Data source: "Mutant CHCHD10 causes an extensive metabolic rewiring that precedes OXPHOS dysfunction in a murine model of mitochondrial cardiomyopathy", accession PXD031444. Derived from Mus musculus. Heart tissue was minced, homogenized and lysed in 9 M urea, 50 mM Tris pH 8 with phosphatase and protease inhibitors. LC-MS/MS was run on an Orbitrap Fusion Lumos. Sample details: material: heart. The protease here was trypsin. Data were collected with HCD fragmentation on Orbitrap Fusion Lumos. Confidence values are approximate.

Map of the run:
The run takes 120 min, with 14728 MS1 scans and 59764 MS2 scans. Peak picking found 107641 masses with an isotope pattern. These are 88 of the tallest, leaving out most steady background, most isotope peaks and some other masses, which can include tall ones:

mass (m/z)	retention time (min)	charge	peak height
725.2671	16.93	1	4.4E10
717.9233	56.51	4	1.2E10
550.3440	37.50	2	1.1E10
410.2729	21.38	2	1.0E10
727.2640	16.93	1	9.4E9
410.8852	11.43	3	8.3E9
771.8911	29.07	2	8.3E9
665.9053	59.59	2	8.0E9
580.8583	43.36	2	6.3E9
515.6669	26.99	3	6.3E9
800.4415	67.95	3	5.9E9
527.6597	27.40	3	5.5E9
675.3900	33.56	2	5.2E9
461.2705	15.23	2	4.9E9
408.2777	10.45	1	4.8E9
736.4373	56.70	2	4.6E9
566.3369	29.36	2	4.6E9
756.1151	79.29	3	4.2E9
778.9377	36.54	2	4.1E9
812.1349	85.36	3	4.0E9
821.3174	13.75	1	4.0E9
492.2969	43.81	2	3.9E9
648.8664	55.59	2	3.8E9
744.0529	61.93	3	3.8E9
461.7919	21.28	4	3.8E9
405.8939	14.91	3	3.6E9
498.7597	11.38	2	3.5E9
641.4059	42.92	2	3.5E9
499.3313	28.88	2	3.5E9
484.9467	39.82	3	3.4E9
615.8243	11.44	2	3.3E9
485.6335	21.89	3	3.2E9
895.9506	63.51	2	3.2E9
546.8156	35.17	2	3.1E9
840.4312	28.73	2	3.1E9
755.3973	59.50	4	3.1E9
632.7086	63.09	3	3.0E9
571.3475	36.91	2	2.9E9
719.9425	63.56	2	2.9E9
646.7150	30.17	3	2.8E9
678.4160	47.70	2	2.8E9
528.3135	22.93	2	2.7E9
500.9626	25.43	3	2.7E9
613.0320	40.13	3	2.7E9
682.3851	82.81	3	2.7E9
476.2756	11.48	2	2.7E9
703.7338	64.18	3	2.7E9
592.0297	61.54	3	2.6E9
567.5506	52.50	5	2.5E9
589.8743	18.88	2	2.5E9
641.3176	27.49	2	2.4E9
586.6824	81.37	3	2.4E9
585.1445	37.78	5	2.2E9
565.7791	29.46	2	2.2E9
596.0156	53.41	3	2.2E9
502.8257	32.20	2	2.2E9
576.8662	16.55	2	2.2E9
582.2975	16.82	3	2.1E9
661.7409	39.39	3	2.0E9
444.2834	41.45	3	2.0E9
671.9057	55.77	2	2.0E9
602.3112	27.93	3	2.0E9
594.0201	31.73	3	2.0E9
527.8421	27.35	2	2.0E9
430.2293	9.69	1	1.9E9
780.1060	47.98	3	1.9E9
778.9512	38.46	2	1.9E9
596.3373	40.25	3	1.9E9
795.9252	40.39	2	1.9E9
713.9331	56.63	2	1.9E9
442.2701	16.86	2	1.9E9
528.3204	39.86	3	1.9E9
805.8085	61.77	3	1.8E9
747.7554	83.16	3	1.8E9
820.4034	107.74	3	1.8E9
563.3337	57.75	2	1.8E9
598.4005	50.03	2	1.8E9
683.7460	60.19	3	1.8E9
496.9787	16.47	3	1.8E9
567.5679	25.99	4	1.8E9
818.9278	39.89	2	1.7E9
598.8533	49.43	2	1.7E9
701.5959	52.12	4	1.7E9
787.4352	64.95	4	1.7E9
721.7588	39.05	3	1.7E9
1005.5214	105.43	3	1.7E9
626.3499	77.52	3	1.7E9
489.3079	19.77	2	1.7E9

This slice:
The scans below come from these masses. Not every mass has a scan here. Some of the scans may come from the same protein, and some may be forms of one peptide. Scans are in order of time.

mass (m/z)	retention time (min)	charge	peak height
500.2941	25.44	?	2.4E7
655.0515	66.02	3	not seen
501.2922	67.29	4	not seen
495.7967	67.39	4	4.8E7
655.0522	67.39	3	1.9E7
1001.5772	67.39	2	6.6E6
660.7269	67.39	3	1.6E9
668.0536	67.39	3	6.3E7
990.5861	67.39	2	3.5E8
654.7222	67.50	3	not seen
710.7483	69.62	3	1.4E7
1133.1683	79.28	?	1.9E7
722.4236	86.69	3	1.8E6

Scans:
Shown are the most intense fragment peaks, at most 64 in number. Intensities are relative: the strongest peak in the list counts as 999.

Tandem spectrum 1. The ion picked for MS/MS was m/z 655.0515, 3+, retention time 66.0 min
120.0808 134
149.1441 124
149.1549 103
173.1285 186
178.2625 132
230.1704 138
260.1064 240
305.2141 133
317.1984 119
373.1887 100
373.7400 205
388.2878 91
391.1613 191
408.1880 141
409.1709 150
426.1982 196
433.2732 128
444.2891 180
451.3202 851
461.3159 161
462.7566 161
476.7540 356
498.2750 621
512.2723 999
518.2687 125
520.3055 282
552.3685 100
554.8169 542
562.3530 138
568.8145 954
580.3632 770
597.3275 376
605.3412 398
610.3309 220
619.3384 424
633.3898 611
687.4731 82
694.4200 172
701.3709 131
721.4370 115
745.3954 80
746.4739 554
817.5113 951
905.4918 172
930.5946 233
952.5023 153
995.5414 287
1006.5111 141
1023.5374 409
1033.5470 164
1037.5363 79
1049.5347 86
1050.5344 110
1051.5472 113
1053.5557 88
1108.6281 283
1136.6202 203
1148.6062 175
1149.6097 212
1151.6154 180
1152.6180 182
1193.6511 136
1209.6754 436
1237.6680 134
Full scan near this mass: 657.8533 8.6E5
Leading candidate: (tmtpro)-QSILAIQN(-nh3)EVEK(tmtpro)
Estimated confidence: 60%
Other possibilities: (tmtpro)-QSILAIQ(-nh3)NEVEK(tmtpro) 10%
Identified fragments, taking the likeliest candidate: {"305.21": "tag ion", "433.27": "b1", "451.32": "y1", "520.31": "b2", "562.35": "y2-H2O", "580.36": "y2", "633.39": "b3", "746.47": "b4", "817.51": "b5", "905.49": "y5", "930.59": "b6", "1033.55": "y6"}

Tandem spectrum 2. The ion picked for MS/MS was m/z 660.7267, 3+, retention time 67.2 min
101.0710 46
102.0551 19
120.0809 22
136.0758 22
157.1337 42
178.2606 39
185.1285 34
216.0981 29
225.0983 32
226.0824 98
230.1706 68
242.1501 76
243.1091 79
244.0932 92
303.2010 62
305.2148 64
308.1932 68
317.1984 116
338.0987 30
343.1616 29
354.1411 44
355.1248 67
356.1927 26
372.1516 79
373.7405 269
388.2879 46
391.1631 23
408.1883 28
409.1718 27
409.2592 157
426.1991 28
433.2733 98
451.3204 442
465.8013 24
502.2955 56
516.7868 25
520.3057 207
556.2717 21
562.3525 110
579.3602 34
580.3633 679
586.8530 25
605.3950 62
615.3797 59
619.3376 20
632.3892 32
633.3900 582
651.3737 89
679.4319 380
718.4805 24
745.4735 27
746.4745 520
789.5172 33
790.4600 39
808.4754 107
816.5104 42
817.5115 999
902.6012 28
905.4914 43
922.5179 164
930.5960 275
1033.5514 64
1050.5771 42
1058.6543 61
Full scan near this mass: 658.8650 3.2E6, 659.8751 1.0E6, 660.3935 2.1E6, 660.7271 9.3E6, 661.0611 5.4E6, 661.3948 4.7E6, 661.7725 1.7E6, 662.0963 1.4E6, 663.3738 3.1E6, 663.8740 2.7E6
Leading candidate: (tmtpro)-QSILAIQNEVEK(tmtpro)
Estimated confidence: 99%
Identified fragments: {"101.07": "imm. Q", "102.06": "imm. E", "157.13": "internal LA-CO", "185.13": "internal LA", "216.10": "internal NE-CO", "226.08": "internal NE-H2O", "242.15": "internal IQ", "243.11": "internal QN", "244.09": "internal NE", "305.21": "tag ion", "343.16": "internal NEV", "354.14": "internal QNE-H2O", "356.19": "internal IQN", "372.15": "internal QNE", "433.27": "b1", "451.32": "y1", "502.30": "b2-H2O", "516.79": "y6-H2O(2+)", "520.31": "b2", "562.35": "y2-H2O", "580.36": "y2", "605.40": "a3", "615.38": "b3-H2O", "633.39": "b3", "679.43": "y3", "718.48": "a4", "746.47": "b4", "789.52": "a5", "790.46": "y4-H2O", "808.48": "y4", "817.51": "b5", "902.60": "a6", "905.49": "y5-NH3", "922.52": "y5", "930.60": "b6", "1033.55": "y6-NH3", "1050.58": "y6", "1058.65": "b7"}

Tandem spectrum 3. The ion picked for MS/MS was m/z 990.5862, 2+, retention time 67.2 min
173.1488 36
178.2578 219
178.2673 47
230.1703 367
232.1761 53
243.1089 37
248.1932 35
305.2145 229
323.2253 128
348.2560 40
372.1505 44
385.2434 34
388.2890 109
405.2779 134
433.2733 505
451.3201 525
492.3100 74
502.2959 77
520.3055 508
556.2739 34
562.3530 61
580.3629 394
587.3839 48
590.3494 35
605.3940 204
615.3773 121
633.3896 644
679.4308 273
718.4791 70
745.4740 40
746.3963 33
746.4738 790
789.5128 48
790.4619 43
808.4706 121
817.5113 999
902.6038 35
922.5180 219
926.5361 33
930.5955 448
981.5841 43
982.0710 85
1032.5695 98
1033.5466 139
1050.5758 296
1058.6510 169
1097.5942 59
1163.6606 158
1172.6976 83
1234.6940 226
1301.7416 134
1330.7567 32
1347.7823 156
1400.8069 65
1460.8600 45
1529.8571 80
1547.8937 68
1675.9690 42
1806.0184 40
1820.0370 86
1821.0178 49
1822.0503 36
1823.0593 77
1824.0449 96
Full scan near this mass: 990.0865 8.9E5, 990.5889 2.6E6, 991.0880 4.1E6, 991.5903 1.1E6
Same neutral mass as scan 2, at another charge and at about the same time. The peaks in common include scan 2's b6, b7, y1, y2, y3, y4, y5 and y6.
Leading candidate: (tmtpro)-QSILAIQNEVEK(tmtpro)
Estimated confidence: 99%
Identified fragments: {"243.11": "internal QN", "305.21": "tag ion", "372.15": "internal QNE", "385.24": "internal SILA", "405.28": "a1", "433.27": "b1", "451.32": "y1", "492.31": "a2", "502.30": "b2-H2O", "520.31": "b2", "562.35": "y2-H2O", "580.36": "y2", "605.39": "a3", "615.38": "b3-H2O", "633.39": "b3", "679.43": "y3", "718.48": "a4", "746.47": "b4", "789.51": "a5", "790.46": "y4-H2O", "808.47": "y4", "817.51": "b5", "902.60": "a6", "922.52": "y5", "930.60": "b6", "981.58": "precursor-H2O(2+)", "982.07": "precursor-NH3(2+)", "1032.57": "y6-H2O", "1033.55": "y6-NH3", "1050.58": "y6", "1058.65": "b7", "1163.66": "y7", "1172.70": "b8", "1234.69": "y8", "1301.74": "b9", "1330.76": "y9-NH3", "1347.78": "y9", "1400.81": "b10", "1460.86": "y10", "1529.86": "b11", "1547.89": "y11"}

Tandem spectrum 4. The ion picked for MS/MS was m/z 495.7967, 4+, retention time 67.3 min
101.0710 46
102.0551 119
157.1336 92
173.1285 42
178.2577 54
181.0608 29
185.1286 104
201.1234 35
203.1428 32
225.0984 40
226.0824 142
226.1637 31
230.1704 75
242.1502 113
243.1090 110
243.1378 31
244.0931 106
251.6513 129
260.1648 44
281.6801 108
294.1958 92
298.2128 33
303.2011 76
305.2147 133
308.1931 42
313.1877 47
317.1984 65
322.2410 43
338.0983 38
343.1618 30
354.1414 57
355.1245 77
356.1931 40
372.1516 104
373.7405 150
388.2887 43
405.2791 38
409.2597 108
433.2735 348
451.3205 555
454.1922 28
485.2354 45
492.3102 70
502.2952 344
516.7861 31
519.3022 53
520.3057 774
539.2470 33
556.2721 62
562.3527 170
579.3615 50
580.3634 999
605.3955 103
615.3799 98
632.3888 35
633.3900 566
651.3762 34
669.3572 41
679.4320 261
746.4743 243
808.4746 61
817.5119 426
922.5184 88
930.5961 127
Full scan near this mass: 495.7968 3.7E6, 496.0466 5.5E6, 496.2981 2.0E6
The same neutral mass as scan 3, at another charge and at about the same time. Recurring here: that scan's b4, b5, b6, y1, y2, y3, y4 and y5.
Leading candidate: (tmtpro)-QSILAIQNEVEK(tmtpro)
Estimated confidence: 99%
Identified fragments: {"101.07": "imm. Q", "102.06": "imm. E", "157.13": "internal LA-CO", "173.13": "internal SI-CO", "185.13": "internal LA", "201.12": "internal SI", "226.08": "internal NE-H2O", "226.16": "y1(2+)", "242.15": "internal IQ", "243.11": "internal QN", "244.09": "internal NE", "281.68": "y2-H2O(2+)", "298.21": "internal ILA", "305.21": "tag ion", "313.19": "internal AIQ", "343.16": "internal NEV", "354.14": "internal QNE-H2O", "356.19": "internal IQN", "372.15": "internal QNE", "405.28": "a1", "433.27": "b1", "451.32": "y1", "485.24": "internal IQNE", "492.31": "a2", "502.30": "b2-H2O", "516.79": "y6-H2O(2+)", "520.31": "b2", "562.35": "y2-H2O", "580.36": "y2", "605.40": "a3", "615.38": "b3-H2O", "633.39": "b3", "679.43": "y3", "746.47": "b4", "808.47": "y4", "817.51": "b5", "922.52": "y5", "930.60": "b6"}

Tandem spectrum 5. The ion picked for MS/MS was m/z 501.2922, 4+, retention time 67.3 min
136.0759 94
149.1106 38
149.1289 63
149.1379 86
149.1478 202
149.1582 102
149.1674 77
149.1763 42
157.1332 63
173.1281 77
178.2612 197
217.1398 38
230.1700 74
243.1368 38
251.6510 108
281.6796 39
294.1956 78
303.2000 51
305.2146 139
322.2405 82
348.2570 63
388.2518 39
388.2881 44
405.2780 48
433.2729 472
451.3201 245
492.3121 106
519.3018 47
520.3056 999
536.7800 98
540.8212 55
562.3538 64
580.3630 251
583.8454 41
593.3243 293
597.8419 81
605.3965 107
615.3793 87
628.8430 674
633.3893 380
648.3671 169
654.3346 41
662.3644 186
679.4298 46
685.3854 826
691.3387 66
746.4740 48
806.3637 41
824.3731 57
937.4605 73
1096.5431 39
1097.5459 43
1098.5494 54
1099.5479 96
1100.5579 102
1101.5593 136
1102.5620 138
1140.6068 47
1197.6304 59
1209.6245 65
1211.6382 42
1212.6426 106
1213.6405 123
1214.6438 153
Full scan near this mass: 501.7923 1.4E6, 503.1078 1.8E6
Compared with scan 2, this peptide measures about 21.98 Da heavier. The peaks in common include that scan's b1, b2, b3, b4, y1, y2 and y3.
Leading candidate: (tmtpro)-QSILAIQNEVEK(tmtpro) plus a sodium ion in place of a proton (+21.982 Da), site not determined
Estimated confidence: 90%
Identified fragments: {"281.68": "y2-H2O(2+)", "305.21": "tag ion", "405.28": "a1", "433.27": "b1", "451.32": "y1", "492.31": "a2", "520.31": "b2", "536.78": "y6(2+)", "562.35": "y2-H2O", "580.36": "y2", "593.32": "y7(2+)", "605.40": "a3", "615.38": "b3-H2O", "628.84": "y8(2+)", "633.39": "b3", "679.43": "y3", "685.39": "y9(2+)", "746.47": "b4"}

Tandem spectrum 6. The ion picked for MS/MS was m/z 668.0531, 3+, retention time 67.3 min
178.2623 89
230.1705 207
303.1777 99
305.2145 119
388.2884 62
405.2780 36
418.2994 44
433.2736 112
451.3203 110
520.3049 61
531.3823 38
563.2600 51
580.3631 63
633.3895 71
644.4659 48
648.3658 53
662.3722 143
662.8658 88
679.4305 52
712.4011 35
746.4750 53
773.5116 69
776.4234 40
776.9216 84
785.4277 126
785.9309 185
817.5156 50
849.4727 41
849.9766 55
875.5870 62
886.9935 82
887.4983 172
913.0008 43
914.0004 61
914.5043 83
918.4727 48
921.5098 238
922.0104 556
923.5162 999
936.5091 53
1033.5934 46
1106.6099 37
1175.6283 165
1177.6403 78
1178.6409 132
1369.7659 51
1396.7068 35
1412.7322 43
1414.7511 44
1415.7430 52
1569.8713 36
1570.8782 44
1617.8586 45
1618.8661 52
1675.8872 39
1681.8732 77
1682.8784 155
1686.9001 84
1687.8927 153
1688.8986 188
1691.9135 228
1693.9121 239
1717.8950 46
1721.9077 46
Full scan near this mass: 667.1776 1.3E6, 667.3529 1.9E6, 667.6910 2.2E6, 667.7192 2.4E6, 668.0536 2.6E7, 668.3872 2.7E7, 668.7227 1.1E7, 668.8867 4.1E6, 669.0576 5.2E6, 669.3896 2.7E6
The same neutral mass as scan 5, at another charge and at about the same time. Shared peaks include that scan's b1, b2, b3, b4, y1, y2 and y3.
Leading candidate: (tmtpro)-QSILAIQNEVEK(tmtpro) + a sodium ion in place of a proton (+21.982 Da) (site open)
Estimated confidence: 75%
Identified fragments: {"305.21": "tag ion", "405.28": "a1", "433.27": "b1", "451.32": "y1", "520.30": "b2", "580.36": "y2", "633.39": "b3", "662.37": "precursor-NH3(3+)", "679.43": "y3", "746.48": "b4", "817.52": "b5", "1369.77": "y9", "1569.87": "y11", "1570.88": "y11 13C"}

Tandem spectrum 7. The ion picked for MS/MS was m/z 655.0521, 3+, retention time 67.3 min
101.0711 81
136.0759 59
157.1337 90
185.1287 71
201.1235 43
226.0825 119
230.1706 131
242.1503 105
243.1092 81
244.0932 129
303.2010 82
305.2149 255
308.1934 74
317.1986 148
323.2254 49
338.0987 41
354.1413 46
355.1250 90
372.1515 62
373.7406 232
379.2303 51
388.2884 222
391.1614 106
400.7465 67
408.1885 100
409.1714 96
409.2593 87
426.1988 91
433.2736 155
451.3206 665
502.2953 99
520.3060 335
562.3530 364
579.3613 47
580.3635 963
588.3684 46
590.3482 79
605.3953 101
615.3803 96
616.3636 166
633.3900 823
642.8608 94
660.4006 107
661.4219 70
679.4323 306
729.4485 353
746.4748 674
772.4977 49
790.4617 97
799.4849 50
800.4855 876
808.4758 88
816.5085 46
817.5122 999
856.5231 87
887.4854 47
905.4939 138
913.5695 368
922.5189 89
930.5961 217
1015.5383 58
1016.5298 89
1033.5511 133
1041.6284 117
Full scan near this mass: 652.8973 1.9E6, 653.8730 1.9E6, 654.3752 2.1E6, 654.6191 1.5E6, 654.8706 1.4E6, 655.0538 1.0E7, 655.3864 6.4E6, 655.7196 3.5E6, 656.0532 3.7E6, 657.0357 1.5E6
Relative to scan 4, this peptide measures about 17.02 Da lighter. Shared peaks include scan 4's b4, b5, b6, y1, y2, y3, y4 and y5.
Leading candidate: (tmtpro)-QSILAIQ(-nh3)NEVEK(tmtpro)
Estimated confidence: 55%
Other possibilities: (tmtpro)-QSILAIQN(-nh3)EVEK(tmtpro) 20%
Identified fragments, taking the likeliest candidate: {"101.07": "imm. Q", "157.13": "internal LA-CO", "185.13": "internal LA", "201.12": "internal SI", "226.08": "internal Q(-nh3)N", "244.09": "internal NE", "305.21": "tag ion", "355.13": "internal Q(-nh3)NE", "433.27": "b1", "451.32": "y1", "502.30": "b2-H2O", "520.31": "b2", "562.35": "y2-H2O", "580.36": "y2", "605.40": "a3", "615.38": "b3-H2O", "616.36": "b3-NH3", "633.39": "b3", "661.42": "y3-H2O", "679.43": "y3", "729.45": "b4-NH3", "746.47": "b4", "790.46": "y4-H2O", "800.49": "b5-NH3", "808.48": "y4", "817.51": "b5", "905.49": "y5-NH3", "913.57": "b6-NH3", "922.52": "y5", "930.60": "b6", "1015.54": "y6-H2O", "1016.53": "y6-NH3", "1033.55": "y6", "1041.63": "b7"}

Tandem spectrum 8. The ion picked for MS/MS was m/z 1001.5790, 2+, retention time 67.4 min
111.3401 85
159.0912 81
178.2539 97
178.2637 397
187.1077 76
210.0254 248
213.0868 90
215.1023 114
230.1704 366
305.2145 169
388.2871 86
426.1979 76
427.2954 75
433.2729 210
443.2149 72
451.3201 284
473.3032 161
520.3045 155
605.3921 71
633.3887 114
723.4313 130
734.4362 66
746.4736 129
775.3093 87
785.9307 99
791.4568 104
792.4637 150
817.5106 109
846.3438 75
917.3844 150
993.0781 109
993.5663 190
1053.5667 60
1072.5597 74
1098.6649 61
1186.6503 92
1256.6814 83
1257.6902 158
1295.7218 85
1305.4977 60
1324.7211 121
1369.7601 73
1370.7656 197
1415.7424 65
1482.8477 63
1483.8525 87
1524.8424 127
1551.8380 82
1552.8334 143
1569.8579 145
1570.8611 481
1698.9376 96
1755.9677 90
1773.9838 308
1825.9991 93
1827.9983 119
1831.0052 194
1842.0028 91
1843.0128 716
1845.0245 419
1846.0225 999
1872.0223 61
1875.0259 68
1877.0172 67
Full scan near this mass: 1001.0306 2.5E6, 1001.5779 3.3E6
Same neutral mass as scan 5, in a different charge state and at about the same time. A modification may sit on another residue here, which would move the fragments between the two sites. The peaks in common include scan 5's b1, b2, b3, b4 and y1.
Leading candidate: (tmtpro)-QSILAIQNEVEK(tmtpro) + a sodium ion in place of a proton (+21.982 Da) (site open)
Estimated confidence: 90%
Identified fragments: {"305.21": "tag ion", "433.27": "b1", "451.32": "y1", "520.30": "b2", "605.39": "a3", "633.39": "b3", "746.47": "b4", "817.51": "b5", "1072.56": "y6", "1256.68": "y8", "1369.76": "y9", "1482.85": "y10", "1483.85": "y10 13C", "1551.84": "b11", "1552.83": "b11 13C"}

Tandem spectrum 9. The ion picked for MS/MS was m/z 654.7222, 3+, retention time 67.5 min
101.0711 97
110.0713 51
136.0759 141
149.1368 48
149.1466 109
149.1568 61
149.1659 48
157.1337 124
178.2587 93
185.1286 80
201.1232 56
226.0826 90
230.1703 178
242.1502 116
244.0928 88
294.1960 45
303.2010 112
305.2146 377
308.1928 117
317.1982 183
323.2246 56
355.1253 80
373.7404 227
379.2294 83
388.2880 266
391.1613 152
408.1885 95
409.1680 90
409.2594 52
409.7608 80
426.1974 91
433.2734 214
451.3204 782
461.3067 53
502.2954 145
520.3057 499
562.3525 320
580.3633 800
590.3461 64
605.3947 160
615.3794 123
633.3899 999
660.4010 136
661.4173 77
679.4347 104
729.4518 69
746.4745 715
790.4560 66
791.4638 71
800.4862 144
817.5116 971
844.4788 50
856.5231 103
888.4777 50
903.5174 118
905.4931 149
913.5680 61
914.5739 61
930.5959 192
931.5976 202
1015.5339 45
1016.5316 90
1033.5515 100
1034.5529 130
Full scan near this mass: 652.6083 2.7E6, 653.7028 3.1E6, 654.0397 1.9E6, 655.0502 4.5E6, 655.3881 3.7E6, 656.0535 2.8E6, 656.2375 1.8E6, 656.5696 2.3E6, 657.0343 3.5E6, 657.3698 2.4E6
Leading candidate: none found

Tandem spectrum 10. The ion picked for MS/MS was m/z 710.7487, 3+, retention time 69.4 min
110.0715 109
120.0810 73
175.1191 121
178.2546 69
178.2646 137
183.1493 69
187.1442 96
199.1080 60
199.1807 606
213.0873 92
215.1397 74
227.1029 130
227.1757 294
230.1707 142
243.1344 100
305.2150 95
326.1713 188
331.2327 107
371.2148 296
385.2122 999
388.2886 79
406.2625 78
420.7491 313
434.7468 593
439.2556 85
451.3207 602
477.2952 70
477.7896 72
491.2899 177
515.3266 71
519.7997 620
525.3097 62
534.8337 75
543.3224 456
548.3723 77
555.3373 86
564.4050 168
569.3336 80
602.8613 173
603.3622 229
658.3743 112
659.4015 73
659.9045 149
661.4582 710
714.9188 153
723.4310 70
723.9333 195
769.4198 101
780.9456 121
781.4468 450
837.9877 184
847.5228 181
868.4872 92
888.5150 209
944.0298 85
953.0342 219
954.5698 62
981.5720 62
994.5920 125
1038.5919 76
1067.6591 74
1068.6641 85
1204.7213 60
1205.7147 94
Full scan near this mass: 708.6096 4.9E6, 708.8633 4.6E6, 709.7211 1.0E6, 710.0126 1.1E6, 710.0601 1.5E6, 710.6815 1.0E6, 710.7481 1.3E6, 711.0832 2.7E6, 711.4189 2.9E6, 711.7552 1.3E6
Leading candidate: LLETIDQLHLEFAK(tmtpro)R
Estimated confidence: 95%
Identified fragments: {"110.07": "imm. H", "120.08": "imm. F", "175.12": "y1", "199.18": "a2", "227.18": "b2", "305.22": "tag ion", "439.26": "b4-H2O", "477.79": "y5(2+)", "602.86": "y7(2+)", "603.36": "y7(2+) 13C", "659.40": "y8(2+)", "714.92": "y9-NH3(2+)", "723.43": "y9(2+)", "780.95": "y10(2+)", "954.57": "y5", "1067.66": "y6", "1068.66": "y6 13C", "1204.72": "y7"}

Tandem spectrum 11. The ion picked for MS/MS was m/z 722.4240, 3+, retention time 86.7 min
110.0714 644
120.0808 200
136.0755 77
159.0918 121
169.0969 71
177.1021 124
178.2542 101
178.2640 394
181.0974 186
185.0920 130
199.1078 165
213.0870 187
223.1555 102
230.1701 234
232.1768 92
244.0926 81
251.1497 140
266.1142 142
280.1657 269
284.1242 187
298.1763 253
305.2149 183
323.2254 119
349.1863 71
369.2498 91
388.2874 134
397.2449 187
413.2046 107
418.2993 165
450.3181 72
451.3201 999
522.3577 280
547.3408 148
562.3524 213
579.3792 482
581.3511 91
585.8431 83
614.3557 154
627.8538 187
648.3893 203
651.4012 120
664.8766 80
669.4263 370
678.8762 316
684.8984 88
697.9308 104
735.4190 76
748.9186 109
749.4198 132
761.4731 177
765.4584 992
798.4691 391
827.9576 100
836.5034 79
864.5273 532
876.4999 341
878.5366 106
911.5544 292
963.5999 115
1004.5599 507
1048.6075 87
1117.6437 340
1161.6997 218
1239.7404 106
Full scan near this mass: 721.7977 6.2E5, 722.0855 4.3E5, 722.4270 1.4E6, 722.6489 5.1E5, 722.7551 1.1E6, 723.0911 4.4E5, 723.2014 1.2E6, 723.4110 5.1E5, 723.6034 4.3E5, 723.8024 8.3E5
Leading candidate: (tmtpro)-LETIDQLHLEFAK(tmtpro)
Estimated confidence: 99%
Identified fragments: {"110.07": "imm. H", "120.08": "imm. F", "223.16": "internal LH-CO", "244.09": "internal DQ", "251.15": "internal LH", "305.21": "tag ion", "418.30": "b1", "451.32": "y1", "522.36": "y2", "547.34": "b2", "581.35": "y7(2+)", "627.85": "b8(2+)", "648.39": "b3", "669.43": "y3", "748.92": "b10(2+)", "749.42": "b10(2+) 13C", "761.47": "b4", "798.47": "y4", "876.50": "b5", "911.55": "y5", "1004.56": "b6", "1048.61": "y6", "1117.64": "b7", "1161.70": "y7"}

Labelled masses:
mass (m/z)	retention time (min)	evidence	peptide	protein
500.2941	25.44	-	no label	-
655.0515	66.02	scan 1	(tmtpro)-QSILAIQN(-nh3)EVEK(tmtpro) (uncertain)	Actn2, if the peptide is right
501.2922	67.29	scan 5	(tmtpro)-QSILAIQNEVEK(tmtpro) and a sodium ion in place of a proton (+21.982 Da), position not fixed by the fragments	Actn2
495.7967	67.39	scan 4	(tmtpro)-QSILAIQNEVEK(tmtpro)	Actn2
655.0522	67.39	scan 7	(tmtpro)-QSILAIQ(-nh3)NEVEK(tmtpro) (uncertain)	Actn2, if the peptide is right
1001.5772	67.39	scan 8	(tmtpro)-QSILAIQNEVEK(tmtpro) plus a sodium ion in place of a proton (+21.982 Da), site not determined	Actn2
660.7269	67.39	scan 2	(tmtpro)-QSILAIQNEVEK(tmtpro)	Actn2
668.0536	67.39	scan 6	(tmtpro)-QSILAIQNEVEK(tmtpro) plus a sodium ion in place of a proton (+21.982 Da), site not determined (uncertain)	Actn2, if the peptide is right
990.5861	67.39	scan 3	(tmtpro)-QSILAIQNEVEK(tmtpro)	Actn2
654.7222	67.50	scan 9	no label	-
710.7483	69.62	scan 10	LLETIDQLHLEFAK(tmtpro)R	Actn2
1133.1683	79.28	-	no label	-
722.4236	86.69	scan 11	(tmtpro)-LETIDQLHLEFAK(tmtpro)	Actn2

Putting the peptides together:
- Scans 2, 3, 4, 5, 8, 10 and 11: 3 peptides of Alpha-actinin-2 (Actn2, Q9JI91). These scans cover residues 510-524 and 573-584 of its 894 residues. Scans 1, 6 and 7 may belong here too.